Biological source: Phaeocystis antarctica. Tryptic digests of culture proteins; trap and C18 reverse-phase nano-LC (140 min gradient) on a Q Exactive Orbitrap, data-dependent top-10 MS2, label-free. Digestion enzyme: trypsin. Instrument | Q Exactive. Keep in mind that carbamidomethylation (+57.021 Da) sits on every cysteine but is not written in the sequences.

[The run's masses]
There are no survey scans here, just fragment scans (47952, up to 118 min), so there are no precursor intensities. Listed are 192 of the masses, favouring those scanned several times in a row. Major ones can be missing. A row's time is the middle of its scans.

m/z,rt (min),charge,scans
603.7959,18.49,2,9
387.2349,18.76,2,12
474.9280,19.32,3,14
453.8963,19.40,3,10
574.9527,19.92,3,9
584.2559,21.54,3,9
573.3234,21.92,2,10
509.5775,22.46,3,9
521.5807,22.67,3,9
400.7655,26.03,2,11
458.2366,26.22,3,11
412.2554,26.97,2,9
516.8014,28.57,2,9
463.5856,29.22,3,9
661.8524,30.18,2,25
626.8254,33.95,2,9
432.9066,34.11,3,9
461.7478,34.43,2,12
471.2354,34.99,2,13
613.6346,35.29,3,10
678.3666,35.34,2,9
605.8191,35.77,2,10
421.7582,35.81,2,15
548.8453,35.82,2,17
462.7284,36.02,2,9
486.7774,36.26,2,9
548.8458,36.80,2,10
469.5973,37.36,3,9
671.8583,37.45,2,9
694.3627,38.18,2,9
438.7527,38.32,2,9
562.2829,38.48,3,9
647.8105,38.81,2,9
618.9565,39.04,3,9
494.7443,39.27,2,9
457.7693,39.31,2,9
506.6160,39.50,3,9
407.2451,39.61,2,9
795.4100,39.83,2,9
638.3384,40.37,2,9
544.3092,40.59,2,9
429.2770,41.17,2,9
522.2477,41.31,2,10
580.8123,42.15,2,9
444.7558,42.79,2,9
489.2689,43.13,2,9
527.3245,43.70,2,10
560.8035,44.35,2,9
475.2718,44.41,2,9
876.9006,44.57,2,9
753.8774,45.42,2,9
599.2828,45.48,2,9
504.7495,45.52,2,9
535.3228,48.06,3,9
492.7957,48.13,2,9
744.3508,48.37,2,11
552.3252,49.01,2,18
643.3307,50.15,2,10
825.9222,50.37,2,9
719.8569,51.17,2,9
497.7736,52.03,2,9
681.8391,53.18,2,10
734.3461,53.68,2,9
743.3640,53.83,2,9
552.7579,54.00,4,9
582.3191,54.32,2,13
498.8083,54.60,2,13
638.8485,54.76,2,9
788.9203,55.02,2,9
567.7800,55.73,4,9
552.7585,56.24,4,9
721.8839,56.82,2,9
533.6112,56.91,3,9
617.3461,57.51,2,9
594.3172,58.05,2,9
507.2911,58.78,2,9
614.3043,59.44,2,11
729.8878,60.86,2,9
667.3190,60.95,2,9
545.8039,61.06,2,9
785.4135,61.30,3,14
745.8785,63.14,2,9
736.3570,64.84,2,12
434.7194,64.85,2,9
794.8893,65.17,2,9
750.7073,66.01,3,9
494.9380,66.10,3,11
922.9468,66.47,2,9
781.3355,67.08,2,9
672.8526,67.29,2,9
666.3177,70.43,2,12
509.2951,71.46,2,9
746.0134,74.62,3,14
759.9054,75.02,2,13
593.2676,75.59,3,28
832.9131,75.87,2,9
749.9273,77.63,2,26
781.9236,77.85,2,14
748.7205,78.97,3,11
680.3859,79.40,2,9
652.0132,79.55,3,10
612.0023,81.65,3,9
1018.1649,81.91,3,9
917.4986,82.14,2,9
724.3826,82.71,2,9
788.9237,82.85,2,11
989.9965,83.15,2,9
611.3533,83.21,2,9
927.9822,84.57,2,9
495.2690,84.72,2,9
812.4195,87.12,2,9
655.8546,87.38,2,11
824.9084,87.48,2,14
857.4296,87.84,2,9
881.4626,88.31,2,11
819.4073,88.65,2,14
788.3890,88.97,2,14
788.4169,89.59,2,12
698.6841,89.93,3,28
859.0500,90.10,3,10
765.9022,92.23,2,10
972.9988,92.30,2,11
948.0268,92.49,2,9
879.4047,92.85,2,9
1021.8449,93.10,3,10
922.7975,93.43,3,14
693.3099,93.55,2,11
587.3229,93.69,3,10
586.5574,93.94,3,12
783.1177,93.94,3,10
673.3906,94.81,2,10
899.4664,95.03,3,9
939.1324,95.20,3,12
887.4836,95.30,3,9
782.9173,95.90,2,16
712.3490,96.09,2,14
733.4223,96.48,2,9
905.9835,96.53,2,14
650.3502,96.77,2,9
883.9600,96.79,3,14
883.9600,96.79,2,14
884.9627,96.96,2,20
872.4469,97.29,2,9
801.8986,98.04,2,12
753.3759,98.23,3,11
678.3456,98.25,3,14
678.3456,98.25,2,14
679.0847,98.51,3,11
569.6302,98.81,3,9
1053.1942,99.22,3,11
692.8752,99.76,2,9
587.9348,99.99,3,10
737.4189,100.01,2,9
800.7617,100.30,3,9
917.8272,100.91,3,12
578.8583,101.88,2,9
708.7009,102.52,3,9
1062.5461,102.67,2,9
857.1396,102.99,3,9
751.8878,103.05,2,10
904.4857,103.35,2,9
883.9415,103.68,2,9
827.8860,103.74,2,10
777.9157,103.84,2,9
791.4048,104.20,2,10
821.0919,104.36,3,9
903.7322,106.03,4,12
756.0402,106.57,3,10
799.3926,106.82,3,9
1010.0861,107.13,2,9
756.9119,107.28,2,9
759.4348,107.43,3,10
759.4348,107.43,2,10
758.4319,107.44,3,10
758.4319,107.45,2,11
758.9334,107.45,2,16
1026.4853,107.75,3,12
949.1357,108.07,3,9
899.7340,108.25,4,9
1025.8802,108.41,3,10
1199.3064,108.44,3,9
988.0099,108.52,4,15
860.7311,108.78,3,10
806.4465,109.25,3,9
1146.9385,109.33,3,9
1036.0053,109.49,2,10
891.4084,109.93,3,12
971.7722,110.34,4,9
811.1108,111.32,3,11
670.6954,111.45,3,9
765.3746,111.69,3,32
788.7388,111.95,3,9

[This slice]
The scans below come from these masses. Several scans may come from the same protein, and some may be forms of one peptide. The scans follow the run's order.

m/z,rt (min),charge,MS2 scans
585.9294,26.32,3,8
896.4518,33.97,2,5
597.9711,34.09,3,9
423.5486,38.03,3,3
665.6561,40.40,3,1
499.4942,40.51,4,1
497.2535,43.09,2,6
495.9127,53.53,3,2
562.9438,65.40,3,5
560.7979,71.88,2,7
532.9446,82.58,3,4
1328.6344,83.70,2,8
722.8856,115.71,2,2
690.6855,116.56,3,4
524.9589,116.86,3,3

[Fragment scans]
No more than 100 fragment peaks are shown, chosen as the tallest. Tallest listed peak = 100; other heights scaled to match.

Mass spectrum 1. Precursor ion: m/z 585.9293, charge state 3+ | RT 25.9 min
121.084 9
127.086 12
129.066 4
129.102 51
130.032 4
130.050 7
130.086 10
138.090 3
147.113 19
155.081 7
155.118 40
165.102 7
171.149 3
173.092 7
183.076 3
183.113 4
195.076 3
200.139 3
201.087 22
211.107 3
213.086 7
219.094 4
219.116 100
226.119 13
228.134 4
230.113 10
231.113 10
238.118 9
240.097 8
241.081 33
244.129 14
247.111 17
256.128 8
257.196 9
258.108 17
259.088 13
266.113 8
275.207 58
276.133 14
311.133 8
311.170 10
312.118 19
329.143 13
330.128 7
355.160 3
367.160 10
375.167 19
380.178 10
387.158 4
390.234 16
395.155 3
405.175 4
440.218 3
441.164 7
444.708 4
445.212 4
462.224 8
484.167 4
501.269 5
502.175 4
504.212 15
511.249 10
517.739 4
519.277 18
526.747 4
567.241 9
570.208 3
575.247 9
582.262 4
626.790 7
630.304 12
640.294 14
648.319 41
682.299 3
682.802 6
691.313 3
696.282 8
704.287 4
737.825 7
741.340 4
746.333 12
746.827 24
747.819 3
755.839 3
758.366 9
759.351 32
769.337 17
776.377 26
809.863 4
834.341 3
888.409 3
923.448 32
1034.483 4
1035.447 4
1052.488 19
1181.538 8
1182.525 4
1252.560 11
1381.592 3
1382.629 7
Possible sequences: {"M(ox)VQEAEEFQEEDKK": "99%"}
Identified fragments:
| m/z | ion |
|---|---|
| 129.102 | y1-H2O |
| 130.086 | y1-NH3 |
| 147.113 | y1 |
| 173.092 | int. EA-CO |
| 183.076 | int. EA-H2O |
| 183.113 | b2-CH4SO |
| 200.139 | int. VQ-CO |
| 201.087 | int. EA |
| 219.116 | a2 |
| 228.134 | int. VQ |
| 230.113 | int. QE-CO |
| 240.097 | int. QE-H2O |
| 244.129 | int. DK |
| 247.111 | b2 |
| 257.196 | y2-H2O |
| 258.108 | int. QE |
| 275.207 | y2 |
| 276.133 | int. FQ |
| 311.133 | int. QEA-H2O |
| 311.170 | b3-CH4SO |
| 312.118 | int. EAE-H2O |
| 329.143 | int. QEA |
| 330.128 | int. EAE |
| 375.167 | b3 |
| 380.178 | y6-NH3^2 |
| 390.234 | y3 |
| 405.175 | int. EFQ |
| 462.224 | y7^2 |
| 501.269 | y4-H2O |
| 502.175 | int. QEED |
| 504.212 | b4 |
| 511.249 | b5-CH4SO |
| 517.739 | y8-H2O^2 |
| 519.277 | y4 |
| 526.747 | y8^2 |
| 575.247 | b5 |
| 582.262 | y9-H2O^2 |
| 626.790 | y10^2 |
| 630.304 | y5-H2O |
| 640.294 | b6-CH4SO |
| 648.319 | y5 |
| 682.299 | y11-H2O^2 |
| 682.802 | y11-NH3^2 |
| 691.313 | y11^2 |
| 704.287 | b6 |
| 746.333 | y12-H2O^2 |
| 746.827 | y12-NH3^2 |
| 758.366 | y6-H2O |
| 759.351 | y6-NH3 |
| 769.337 | b7-CH4SO |
| 776.377 | y6 |
| 923.448 | y7 |
| 1034.483 | y8-H2O |
| 1052.488 | y8 |
| 1181.538 | y9 |
| 1252.560 | y10 |

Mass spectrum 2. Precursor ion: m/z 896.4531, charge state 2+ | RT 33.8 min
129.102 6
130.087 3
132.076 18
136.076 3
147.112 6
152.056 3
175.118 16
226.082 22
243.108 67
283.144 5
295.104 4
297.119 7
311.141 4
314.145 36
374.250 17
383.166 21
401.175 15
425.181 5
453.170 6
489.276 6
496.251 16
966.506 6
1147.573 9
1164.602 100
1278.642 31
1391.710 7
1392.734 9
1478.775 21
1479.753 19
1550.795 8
Possible sequences: {"NQASLNPTNTVYDAKR": "99%"}
Identified fragments:
| m/z | ion |
|---|---|
| 136.076 | imm(Y) |
| 175.118 | y1 |
| 226.082 | b2-NH3 |
| 243.108 | b2 |
| 297.119 | b3-NH3 |
| 314.145 | b3 |
| 374.250 | y3 |
| 383.166 | b4-H2O |
| 401.175 | b4 |
| 489.276 | y4 |
| 496.251 | b5-H2O |
| 966.506 | y8 |
| 1147.573 | y10-NH3 |
| 1164.602 | y10 |
| 1278.642 | y11 |
| 1391.710 | y12 |
| 1478.775 | y13 |

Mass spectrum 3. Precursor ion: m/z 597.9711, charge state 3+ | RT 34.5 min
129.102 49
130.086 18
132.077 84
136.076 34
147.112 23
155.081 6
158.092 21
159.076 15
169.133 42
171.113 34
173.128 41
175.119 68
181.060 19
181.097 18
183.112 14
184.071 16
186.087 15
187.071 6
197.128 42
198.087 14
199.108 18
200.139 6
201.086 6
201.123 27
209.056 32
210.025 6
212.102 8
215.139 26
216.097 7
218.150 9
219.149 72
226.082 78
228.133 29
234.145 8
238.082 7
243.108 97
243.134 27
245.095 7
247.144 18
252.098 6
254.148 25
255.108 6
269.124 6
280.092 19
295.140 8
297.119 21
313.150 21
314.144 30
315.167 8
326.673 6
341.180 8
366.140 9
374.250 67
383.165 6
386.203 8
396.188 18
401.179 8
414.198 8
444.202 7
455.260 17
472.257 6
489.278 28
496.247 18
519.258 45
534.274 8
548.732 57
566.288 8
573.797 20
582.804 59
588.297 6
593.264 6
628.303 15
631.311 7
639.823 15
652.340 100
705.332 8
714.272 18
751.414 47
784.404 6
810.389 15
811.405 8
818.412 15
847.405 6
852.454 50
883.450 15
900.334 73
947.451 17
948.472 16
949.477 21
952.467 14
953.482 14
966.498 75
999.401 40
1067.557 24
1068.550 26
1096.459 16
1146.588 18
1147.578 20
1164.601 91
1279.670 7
Same neutral mass as scan 2, in a different charge state. The peaks in common include scan 2's b2, b3, b4, y1, y3, y4, y8 and y10.
Possible sequences: {"NQASLNPTNTVYDAKR": "99%"}
Identified fragments:
| m/z | ion |
|---|---|
| 136.076 | imm(Y) |
| 158.092 | y1-NH3 |
| 159.076 | int. AS |
| 171.113 | int. PT-CO |
| 173.128 | int. SL-CO |
| 175.119 | y1 |
| 181.097 | int. PT-H2O |
| 183.112 | int. SL-H2O |
| 187.071 | int. DA |
| 198.087 | int. TN-H2O |
| 199.108 | int. PT |
| 200.139 | int. AK |
| 201.123 | int. SL |
| 212.102 | int. NP |
| 216.097 | int. TN |
| 226.082 | b2-NH3 |
| 228.133 | int. LN |
| 243.108 | b2 |
| 295.140 | int. NPT-H2O |
| 297.119 | b3-NH3 |
| 313.150 | int. NPT |
| 314.144 | b3 |
| 315.167 | int. SLN |
| 326.673 | y5^2 |
| 374.250 | y3 |
| 383.165 | b4-H2O |
| 386.203 | int. ASLN |
| 401.179 | b4 |
| 414.198 | int. PTNT |
| 489.278 | y4 |
| 496.247 | b5-H2O |
| 534.274 | y9^2 |
| 573.797 | y10-H2O^2 |
| 582.804 | y10^2 |
| 628.303 | b6 |
| 631.311 | y11-NH3^2 |
| 639.823 | y11^2 |
| 652.340 | y5 |
| 751.414 | y6 |
| 852.454 | y7 |
| 949.477 | y8-NH3 |
| 966.498 | y8 |
| 1146.588 | y10-H2O |
| 1147.578 | y10-NH3 |
| 1164.601 | y10 |

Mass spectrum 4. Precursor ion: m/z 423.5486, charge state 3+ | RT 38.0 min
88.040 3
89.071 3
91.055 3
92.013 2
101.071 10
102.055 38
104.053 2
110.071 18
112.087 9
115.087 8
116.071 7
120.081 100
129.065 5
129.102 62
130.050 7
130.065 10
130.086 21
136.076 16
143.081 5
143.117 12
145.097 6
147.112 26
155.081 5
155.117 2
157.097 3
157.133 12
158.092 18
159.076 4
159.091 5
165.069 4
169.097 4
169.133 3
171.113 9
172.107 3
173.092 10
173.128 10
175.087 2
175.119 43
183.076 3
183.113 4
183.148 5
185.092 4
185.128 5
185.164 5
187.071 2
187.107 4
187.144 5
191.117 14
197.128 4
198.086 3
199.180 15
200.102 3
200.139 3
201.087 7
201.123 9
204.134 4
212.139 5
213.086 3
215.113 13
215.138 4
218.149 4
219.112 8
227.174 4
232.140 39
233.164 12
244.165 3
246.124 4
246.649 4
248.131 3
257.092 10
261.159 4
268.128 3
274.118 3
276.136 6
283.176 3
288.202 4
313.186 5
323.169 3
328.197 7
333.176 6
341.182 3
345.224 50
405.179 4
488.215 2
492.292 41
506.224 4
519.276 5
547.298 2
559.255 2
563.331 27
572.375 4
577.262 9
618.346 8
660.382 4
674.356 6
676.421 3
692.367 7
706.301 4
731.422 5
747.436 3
Possible sequences: {"M(ox)KETAEAFLGR": "98%"}
Identified fragments:
| m/z | ion |
|---|---|
| 102.055 | imm(E) |
| 104.053 | imm(M) |
| 112.087 | imm(R-NH3) |
| 120.081 | imm(F) |
| 143.117 | int. LG-CO |
| 145.097 | int. TA-CO |
| 155.081 | int. TA-H2O |
| 158.092 | y1-NH3 |
| 171.113 | int. LG |
| 173.092 | int. TA |
| 175.119 | y1 |
| 183.076 | int. AE-H2O |
| 191.117 | int. AF-CO |
| 201.087 | int. AE |
| 212.139 | b2-CH4SO |
| 215.113 | y2-NH3 |
| 219.112 | int. AF |
| 232.140 | y2 |
| 233.164 | int. FL-CO |
| 246.649 | y4^2 |
| 261.159 | int. FL |
| 276.136 | b2 |
| 328.197 | y3-NH3 |
| 341.182 | b3-CH4SO |
| 345.224 | y3 |
| 405.179 | b3 |
| 488.215 | b4-H2O |
| 492.292 | y4 |
| 506.224 | b4 |
| 559.255 | b5-H2O |
| 563.331 | y5 |
| 577.262 | b5 |
| 674.356 | y6-H2O |
| 692.367 | y6 |
| 706.301 | b6 |

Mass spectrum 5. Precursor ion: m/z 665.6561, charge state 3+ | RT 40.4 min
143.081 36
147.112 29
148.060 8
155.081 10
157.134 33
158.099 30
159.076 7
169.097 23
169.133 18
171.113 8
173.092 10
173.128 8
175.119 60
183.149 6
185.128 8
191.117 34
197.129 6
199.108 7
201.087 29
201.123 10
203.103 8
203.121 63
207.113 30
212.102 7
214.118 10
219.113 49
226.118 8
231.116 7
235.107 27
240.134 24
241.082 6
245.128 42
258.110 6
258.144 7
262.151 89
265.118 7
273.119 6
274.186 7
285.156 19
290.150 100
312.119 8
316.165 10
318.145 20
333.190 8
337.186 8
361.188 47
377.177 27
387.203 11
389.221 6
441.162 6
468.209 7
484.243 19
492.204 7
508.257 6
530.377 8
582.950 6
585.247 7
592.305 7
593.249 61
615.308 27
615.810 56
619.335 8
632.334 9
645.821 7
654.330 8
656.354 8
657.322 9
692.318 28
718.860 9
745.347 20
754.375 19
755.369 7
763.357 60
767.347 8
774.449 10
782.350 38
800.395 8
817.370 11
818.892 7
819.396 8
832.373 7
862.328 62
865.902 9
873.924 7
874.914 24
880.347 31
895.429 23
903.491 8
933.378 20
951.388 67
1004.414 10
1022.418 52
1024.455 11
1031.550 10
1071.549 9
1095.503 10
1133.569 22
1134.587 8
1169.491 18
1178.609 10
Possible sequences: {"MVQEAEEFQEEDKKVR": "90%"}
Identified fragments:
| m/z | ion |
|---|---|
| 175.119 | y1 |
| 203.121 | a2 |
| 231.116 | b2 |
| 274.186 | y2 |
| 530.377 | y4 |
| 645.821 | y10-NH3^2 |
| 654.330 | y10^2 |
| 718.860 | y11^2 |
| 754.375 | y12^2 |
| 774.449 | y6 |
| 818.892 | y13^2 |
| 819.396 | y13^2+i |
| 873.924 | y14-H2O^2 |
| 903.491 | y7 |
| 1031.550 | y8 |
| 1178.609 | y9 |

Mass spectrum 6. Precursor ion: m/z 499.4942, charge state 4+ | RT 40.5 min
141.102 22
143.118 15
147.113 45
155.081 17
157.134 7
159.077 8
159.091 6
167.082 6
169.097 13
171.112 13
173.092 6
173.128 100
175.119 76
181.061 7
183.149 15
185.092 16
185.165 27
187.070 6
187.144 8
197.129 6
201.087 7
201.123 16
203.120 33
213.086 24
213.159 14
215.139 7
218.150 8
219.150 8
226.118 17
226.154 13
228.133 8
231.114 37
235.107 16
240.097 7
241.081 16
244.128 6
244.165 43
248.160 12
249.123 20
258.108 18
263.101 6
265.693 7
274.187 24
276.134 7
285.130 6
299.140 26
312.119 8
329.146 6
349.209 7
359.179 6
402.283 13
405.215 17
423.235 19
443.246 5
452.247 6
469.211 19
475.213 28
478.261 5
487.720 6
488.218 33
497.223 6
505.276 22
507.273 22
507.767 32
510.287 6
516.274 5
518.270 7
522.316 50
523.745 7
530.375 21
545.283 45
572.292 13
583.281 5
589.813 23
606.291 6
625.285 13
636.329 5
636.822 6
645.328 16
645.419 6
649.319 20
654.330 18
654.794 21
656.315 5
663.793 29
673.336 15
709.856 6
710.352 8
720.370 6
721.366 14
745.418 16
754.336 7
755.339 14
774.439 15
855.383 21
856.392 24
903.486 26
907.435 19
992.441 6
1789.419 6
Same neutral mass as scan 5, in a different charge state and at about the same time. Recurring here: that scan's b2, y1, y2, y4, y6, y7 and y10^2.
Possible sequences: {"MVQEAEEFQEEDKKVR": "99%"}
Identified fragments:
| m/z | ion |
|---|---|
| 175.119 | y1 |
| 203.120 | a2 |
| 231.114 | b2 |
| 265.693 | y4^2 |
| 274.187 | y2 |
| 329.146 | int. QEA |
| 359.179 | b3 |
| 402.283 | y3 |
| 443.246 | y7-H2O^2 |
| 452.247 | y7^2 |
| 488.218 | b4 |
| 507.273 | y8-H2O^2 |
| 507.767 | y8-NH3^2 |
| 516.274 | y8^2 |
| 530.375 | y4 |
| 589.813 | y9^2 |
| 645.328 | y10-H2O^2 |
| 654.330 | y10^2 |
| 709.856 | y11-H2O^2 |
| 710.352 | y11-NH3^2 |
| 774.439 | y6 |
| 903.486 | y7 |

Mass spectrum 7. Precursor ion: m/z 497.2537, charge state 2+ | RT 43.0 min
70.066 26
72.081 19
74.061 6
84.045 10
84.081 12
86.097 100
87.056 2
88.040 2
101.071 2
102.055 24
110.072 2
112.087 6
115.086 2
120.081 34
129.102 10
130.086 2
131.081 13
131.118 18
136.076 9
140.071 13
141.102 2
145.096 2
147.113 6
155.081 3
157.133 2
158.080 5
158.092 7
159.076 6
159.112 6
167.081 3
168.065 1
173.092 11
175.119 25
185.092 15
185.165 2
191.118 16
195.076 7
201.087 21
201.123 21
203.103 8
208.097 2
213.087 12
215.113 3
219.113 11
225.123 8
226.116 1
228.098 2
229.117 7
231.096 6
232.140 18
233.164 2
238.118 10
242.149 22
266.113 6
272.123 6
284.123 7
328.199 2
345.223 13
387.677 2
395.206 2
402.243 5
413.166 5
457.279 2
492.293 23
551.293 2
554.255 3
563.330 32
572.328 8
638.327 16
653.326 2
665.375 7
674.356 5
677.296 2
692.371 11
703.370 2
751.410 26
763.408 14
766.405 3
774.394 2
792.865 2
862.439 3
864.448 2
Against scan 4, the neutral mass is about 275.13 Da lighter. Shared peaks include that scan's y1, y2, y3, y4, y5 and y6. Shifted by that mass: scan 4's b4 to 231.096 (b2 here).
Possible sequences: {"ETAEAFLGR": "99%"}
Identified fragments:
| m/z | ion |
|---|---|
| 74.061 | imm(T) |
| 84.045 | imm(E-H2O) |
| 86.097 | imm(L/I) |
| 102.055 | a1 |
| 112.087 | imm(R-NH3) |
| 120.081 | imm(F) |
| 145.096 | int. TA-CO |
| 155.081 | int. TA-H2O |
| 158.092 | y1-NH3 |
| 173.092 | int. TA |
| 175.119 | y1 |
| 191.118 | int. AF-CO |
| 201.087 | int. AE |
| 203.103 | a2 |
| 213.087 | b2-H2O |
| 215.113 | y2-NH3 |
| 219.113 | int. AF |
| 231.096 | b2 |
| 232.140 | y2 |
| 272.123 | int. AEA |
| 284.123 | b3-H2O |
| 328.199 | y3-NH3 |
| 345.223 | y3 |
| 413.166 | b4-H2O |
| 492.293 | y4 |
| 563.330 | y5 |
| 674.356 | y6-H2O |
| 692.371 | y6 |
| 763.408 | y7 |
| 864.448 | y8 |

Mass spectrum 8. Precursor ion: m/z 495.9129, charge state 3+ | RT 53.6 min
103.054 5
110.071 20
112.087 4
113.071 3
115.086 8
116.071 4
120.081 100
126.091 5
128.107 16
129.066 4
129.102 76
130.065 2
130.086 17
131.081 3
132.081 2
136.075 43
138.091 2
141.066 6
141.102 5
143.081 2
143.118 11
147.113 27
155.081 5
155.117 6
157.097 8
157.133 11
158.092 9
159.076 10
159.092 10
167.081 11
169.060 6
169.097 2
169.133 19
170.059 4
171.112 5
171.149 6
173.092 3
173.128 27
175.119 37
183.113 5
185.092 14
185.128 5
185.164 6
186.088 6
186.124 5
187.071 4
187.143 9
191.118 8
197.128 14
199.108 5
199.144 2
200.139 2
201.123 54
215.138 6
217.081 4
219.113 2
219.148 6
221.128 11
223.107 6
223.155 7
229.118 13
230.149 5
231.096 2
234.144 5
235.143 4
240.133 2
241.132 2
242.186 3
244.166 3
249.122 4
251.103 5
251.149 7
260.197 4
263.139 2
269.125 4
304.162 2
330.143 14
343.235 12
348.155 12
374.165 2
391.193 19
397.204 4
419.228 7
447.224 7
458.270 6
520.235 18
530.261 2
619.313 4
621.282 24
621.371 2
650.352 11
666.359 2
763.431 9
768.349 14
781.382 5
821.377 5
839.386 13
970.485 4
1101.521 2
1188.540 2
Possible sequences: {"VTPSYVAFTESER": "99%"}
Identified fragments:
| m/z | ion |
|---|---|
| 112.087 | imm(R-NH3) |
| 120.081 | imm(F) |
| 136.075 | imm(Y) |
| 158.092 | y1-NH3 |
| 173.128 | a2 |
| 175.119 | y1 |
| 183.113 | b2-H2O |
| 201.123 | b2 |
| 304.162 | y2 |
| 330.143 | int. PSY-H2O |
| 348.155 | int. PSY |
| 374.165 | y3-NH3 |
| 391.193 | y3 |
| 419.228 | int. VAFT |
| 447.224 | int. PSYV |
| 520.235 | y4 |
| 530.261 | b5-H2O |
| 621.282 | y5 |
| 768.349 | y6 |
| 821.377 | y7-H2O |
| 839.386 | y7 |
| 1101.521 | y9 |
| 1188.540 | y10 |

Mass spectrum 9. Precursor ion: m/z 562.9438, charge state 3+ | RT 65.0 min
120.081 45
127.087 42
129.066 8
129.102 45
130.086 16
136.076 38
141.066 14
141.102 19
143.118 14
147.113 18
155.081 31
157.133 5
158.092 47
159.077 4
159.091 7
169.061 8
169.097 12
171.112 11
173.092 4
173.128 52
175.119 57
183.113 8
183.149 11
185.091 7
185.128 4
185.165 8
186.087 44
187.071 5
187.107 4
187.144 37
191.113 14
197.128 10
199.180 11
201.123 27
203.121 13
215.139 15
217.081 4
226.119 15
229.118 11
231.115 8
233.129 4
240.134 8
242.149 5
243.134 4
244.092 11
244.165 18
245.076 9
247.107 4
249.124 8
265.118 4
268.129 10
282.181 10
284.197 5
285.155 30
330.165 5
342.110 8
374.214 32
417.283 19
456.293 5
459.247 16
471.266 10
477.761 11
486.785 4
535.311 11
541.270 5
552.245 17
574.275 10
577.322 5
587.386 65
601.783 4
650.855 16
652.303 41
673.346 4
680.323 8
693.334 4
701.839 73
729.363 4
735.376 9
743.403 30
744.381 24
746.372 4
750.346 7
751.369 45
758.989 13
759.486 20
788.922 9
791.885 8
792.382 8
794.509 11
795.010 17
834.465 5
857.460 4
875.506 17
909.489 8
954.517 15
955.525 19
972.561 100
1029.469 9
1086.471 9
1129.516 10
Possible sequences: {"NAVVTVPAYFNDAQR + a sodium ion in place of a proton (+21.982 Da) (site open)": "90%"}
Identified fragments:
| m/z | ion |
|---|---|
| 120.081 | imm(F) |
| 136.076 | imm(Y) |
| 158.092 | a2 |
| 169.061 | b2-NH3 |
| 175.119 | y1 |
| 186.087 | b2 |
| 247.107 | y4-H2O^2 |
| 268.129 | b3-NH3 |
| 285.155 | b3 |
| 374.214 | y3 |
| 552.245 | y9^2 |
| 601.783 | y10^2 |
| 652.303 | y11^2 |
| 701.839 | y12^2 |
| 751.369 | y13^2 |

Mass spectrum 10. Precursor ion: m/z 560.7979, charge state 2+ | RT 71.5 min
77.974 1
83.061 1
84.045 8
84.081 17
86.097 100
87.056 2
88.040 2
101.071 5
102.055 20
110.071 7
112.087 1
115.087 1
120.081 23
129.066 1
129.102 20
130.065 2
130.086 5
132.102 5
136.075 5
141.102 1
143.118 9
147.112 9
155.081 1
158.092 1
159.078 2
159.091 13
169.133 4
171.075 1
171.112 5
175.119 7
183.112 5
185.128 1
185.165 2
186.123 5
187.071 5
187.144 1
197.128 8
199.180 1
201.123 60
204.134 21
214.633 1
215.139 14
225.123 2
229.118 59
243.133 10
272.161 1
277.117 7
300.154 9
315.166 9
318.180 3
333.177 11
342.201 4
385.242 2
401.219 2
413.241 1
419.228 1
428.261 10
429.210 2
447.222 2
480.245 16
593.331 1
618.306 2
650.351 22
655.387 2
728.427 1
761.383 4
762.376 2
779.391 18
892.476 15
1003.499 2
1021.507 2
Possible sequences: {"VEIEGLFEGK": "99%"}
Identified fragments:
| m/z | ion |
|---|---|
| 84.045 | imm(E-H2O) |
| 84.081 | imm(K-NH3) |
| 86.097 | imm(L/I) |
| 102.055 | imm(E) |
| 120.081 | imm(F) |
| 129.102 | y1-H2O |
| 130.086 | y1-NH3 |
| 143.118 | int. GL-CO |
| 147.112 | y1 |
| 171.112 | int. GL |
| 186.123 | y2-H2O |
| 187.071 | int. EG |
| 201.123 | a2 |
| 204.134 | y2 |
| 215.139 | int. EI-CO |
| 225.123 | int. EI-H2O |
| 229.118 | b2 |
| 243.133 | int. EI |
| 277.117 | int. FE |
| 300.154 | int. IEG |
| 315.166 | y3-H2O |
| 318.180 | int. GLF |
| 333.177 | y3 |
| 342.201 | b3 |
| 413.241 | int. IEGL |
| 447.222 | int. EGLF |
| 480.245 | y4 |
| 593.331 | y5 |
| 650.351 | y6 |
| 761.383 | y7-H2O |
| 779.391 | y7 |
| 892.476 | y8 |
| 1003.499 | y9-H2O |

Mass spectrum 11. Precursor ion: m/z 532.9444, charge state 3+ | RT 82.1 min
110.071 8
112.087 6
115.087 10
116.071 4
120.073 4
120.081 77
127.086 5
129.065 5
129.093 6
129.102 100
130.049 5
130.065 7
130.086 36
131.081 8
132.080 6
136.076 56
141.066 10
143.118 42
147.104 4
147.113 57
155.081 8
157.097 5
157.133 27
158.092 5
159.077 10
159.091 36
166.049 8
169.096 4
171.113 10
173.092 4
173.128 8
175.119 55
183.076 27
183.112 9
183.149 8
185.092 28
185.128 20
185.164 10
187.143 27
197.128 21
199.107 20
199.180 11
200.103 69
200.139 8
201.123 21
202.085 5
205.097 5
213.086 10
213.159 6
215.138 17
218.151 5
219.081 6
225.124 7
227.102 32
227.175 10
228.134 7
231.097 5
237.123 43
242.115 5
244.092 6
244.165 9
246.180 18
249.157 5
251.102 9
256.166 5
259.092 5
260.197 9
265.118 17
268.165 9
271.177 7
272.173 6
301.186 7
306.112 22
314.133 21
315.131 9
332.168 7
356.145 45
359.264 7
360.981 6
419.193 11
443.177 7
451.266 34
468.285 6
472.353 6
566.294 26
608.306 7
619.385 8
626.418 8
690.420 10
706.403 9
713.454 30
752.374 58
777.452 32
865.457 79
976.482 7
Possible sequences: {"TYSPEEISAM(ox)ILVK": "99%"}
Identified fragments:
| m/z | ion |
|---|---|
| 129.102 | y1-H2O |
| 130.086 | y1-NH3 |
| 136.076 | imm(Y) |
| 147.113 | y1 |
| 237.123 | a2 |
| 246.180 | y2 |
| 265.118 | b2 |
| 359.264 | y3 |
| 472.353 | y4 |
| 566.294 | y10-NH3^2 |
| 619.385 | y5 |
| 626.418 | y6-CH4SO |
| 690.420 | y6 |
| 713.454 | y7-CH4SO |
| 777.452 | y7 |

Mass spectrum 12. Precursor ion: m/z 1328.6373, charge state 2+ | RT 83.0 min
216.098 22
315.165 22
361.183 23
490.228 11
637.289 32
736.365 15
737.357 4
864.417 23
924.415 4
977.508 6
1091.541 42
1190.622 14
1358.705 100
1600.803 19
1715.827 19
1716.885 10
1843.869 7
Possible sequences: {"SQVFSTYQDNQPAVNIQVFEGER": "99%"}
Identified fragments:
| m/z | ion |
|---|---|
| 216.098 | b2 |
| 315.165 | b3 |
| 361.183 | y3 |
| 490.228 | y4 |
| 637.289 | y5 |
| 736.365 | y6 |
| 864.417 | y7 |
| 924.415 | b8-NH3 |
| 977.508 | y8 |
| 1091.541 | y9 |
| 1190.622 | y10 |
| 1358.705 | y12 |
| 1600.803 | y14 |
| 1715.827 | y15 |
| 1843.869 | y16 |

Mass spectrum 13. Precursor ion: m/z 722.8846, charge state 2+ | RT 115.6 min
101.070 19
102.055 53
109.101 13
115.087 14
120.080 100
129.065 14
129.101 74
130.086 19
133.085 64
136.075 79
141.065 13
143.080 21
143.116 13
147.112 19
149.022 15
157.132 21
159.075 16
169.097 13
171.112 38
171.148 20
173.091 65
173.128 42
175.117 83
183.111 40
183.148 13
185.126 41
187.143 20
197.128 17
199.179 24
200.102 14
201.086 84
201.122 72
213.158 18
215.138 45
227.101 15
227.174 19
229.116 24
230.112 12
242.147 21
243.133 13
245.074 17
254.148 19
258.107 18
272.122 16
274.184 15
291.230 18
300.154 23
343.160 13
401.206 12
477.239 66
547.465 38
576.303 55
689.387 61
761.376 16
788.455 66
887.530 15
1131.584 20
Possible sequences: {"AEIDEVVLVGGSTR": "99%"}
Identified fragments:
| m/z | ion |
|---|---|
| 102.055 | imm(E) |
| 173.091 | a2 |
| 175.117 | y1 |
| 201.086 | b2 |
| 477.239 | y5 |
| 576.303 | y6 |
| 689.387 | y7 |
| 788.455 | y8 |
| 887.530 | y9 |
| 1131.584 | y11 |

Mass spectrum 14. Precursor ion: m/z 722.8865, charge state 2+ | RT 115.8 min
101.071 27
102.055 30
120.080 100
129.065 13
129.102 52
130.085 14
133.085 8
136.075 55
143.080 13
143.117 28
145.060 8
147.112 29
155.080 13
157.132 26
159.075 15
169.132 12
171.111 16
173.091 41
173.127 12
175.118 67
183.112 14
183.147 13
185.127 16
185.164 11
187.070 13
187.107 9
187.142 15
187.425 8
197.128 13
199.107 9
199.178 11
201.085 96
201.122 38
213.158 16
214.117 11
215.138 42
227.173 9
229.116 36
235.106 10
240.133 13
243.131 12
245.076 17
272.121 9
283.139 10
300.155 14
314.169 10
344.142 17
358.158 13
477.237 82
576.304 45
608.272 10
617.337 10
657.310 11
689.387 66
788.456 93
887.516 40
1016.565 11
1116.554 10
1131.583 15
Same precursor as scan 13 and at about the same time. The peaks in common include that scan's b2, y1, y5, y6, y7, y8, y9 and y11.
Possible sequences: {"AEIDEVVLVGGSTR": "99%"}
Identified fragments:
| m/z | ion |
|---|---|
| 102.055 | imm(E) |
| 173.091 | a2 |
| 175.118 | y1 |
| 201.085 | b2 |
| 214.117 | int. VGG |
| 314.169 | b3 |
| 344.142 | int. DEV |
| 358.158 | int. EID |
| 477.237 | y5 |
| 576.304 | y6 |
| 657.310 | b6 |
| 689.387 | y7 |
| 788.456 | y8 |
| 887.516 | y9 |
| 1016.565 | y10 |
| 1131.583 | y11 |

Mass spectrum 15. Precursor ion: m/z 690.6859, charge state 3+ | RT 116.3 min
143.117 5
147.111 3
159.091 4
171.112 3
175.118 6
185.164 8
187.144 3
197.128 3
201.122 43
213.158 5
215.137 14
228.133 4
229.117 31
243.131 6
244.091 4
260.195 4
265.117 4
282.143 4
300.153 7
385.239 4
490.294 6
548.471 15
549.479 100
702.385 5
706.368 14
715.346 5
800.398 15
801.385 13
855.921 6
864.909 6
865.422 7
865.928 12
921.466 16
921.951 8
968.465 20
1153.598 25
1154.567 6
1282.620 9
Possible sequences: {"VEIEGLFEGKDFSETLTR": "99%"}
Identified fragments:
| m/z | ion |
|---|---|
| 143.117 | int. GL-CO |
| 171.112 | int. GL |
| 175.118 | y1 |
| 187.144 | int. TL-CO |
| 197.128 | int. TL-H2O |
| 201.122 | a2 |
| 215.137 | int. TL |
| 229.117 | b2 |
| 243.131 | int. EI |
| 282.143 | int. IEG-H2O |
| 300.153 | int. IEG |
| 490.294 | y4 |
| 706.368 | y6 |
| 715.346 | y12^2 |
| 800.398 | y14^2 |
| 855.921 | y15-H2O^2 |
| 921.466 | y16^2 |
| 968.465 | y8 |
| 1282.620 | y11 |

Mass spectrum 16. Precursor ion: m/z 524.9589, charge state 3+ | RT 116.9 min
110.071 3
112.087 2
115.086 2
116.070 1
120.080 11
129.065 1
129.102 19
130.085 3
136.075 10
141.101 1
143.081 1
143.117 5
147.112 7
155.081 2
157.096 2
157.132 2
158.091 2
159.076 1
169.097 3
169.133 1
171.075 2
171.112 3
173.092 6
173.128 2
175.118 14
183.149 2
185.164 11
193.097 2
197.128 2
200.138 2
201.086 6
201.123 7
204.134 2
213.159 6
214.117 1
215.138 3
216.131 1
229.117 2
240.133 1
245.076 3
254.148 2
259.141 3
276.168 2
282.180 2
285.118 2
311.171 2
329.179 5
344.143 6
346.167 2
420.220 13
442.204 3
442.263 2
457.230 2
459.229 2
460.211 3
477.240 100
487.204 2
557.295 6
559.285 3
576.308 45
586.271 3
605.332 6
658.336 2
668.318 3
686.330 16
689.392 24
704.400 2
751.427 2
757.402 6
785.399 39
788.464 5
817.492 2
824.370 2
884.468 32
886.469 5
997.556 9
Compared with scan 14, this peptide measures about 128.10 Da heavier. Shared peaks include that scan's y1, y5, y6, y7 and y8. Shifted by that mass: that scan's b2 to 329.179 (b3 here), b3 to 442.263 (b4 here), b6 to 785.399 (b7 here).
Possible sequences: {"KAEIDEVVLVGGSTR": "99%"}
Identified fragments:
| m/z | ion |
|---|---|
| 112.087 | imm(R-NH3) |
| 129.102 | int. VG-CO |
| 157.096 | int. VG |
| 158.091 | y1-NH3 |
| 173.092 | int. AE-CO |
| 175.118 | y1 |
| 185.164 | int. VL-CO |
| 200.138 | b2 |
| 201.086 | int. AE |
| 201.123 | int. ID-CO |
| 213.159 | int. VL |
| 214.117 | int. VGG |
| 229.117 | int. ID |
| 245.076 | int. DE |
| 259.141 | y2-NH3 |
| 276.168 | y2 |
| 311.171 | b3-H2O |
| 329.179 | b3 |
| 344.143 | int. DEV |
| 346.167 | y3-NH3 |
| 420.220 | y4 |
| 442.263 | b4 |
| 457.230 | int. IDEV |
| 459.229 | y5-H2O |
| 460.211 | y5-NH3 |
| 477.240 | y5 |
| 487.204 | int. EIDE |
| 557.295 | b5 |
| 559.285 | y6-NH3 |
| 576.308 | y6 |
| 658.336 | a6 |
| 668.318 | b6-H2O |
| 686.330 | b6 |
| 689.392 | y7 |
| 757.402 | a7 |
| 785.399 | b7 |
| 788.464 | y8 |
| 884.468 | b8 |
| 997.556 | b9 |

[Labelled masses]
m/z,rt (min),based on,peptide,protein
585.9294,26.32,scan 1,M(ox)VQEAEEFQEEDKK,Uncharacterized protein (A0A7S0EII7)
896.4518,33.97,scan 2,NQASLNPTNTVYDAKR,Uncharacterized protein (A0A7S0EII7)
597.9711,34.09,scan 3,NQASLNPTNTVYDAKR,Uncharacterized protein (A0A7S0EII7)
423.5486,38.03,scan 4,M(ox)KETAEAFLGR,Uncharacterized protein (A0A7S0EII7)
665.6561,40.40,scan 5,MVQEAEEFQEEDKKVR,Uncharacterized protein (A0A7S0EII7)
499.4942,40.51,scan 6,MVQEAEEFQEEDKKVR,Uncharacterized protein (A0A7S0EII7)
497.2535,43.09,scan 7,ETAEAFLGR,Uncharacterized protein (A0A7S0EII7)
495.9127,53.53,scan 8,VTPSYVAFTESER,Uncharacterized protein (A0A7S0EII7)
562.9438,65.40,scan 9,NAVVTVPAYFNDAQR + a sodium ion in place of a proton (+21.982 Da) (site open),Uncharacterized protein (A0A7S0EII7)
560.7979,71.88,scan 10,VEIEGLFEGK,Uncharacterized protein (A0A7S0EII7)
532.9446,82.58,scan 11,TYSPEEISAM(ox)ILVK,Uncharacterized protein (A0A7S0EII7)
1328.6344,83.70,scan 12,SQVFSTYQDNQPAVNIQVFEGER,Uncharacterized protein (A0A7S0EII7)
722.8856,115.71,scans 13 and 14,AEIDEVVLVGGSTR,Uncharacterized protein (A0A7S0EII7)
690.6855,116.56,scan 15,VEIEGLFEGKDFSETLTR,Uncharacterized protein (A0A7S0EII7)
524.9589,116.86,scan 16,KAEIDEVVLVGGSTR,Uncharacterized protein (A0A7S0EII7)

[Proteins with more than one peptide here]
- Scans 1, 2, 3, 4, 5, 6, 7, 8, 9, 10, 11, 12, 13, 14, 15 and 16: 13 peptides of Uncharacterized protein (PANT1444_LOCUS8548, A0A7S0EII7). These scans cover residues 78-90, 98-113, 154-178, 182-196, 322-339, 368-382, 465-487 and 558-573 of its 678 residues.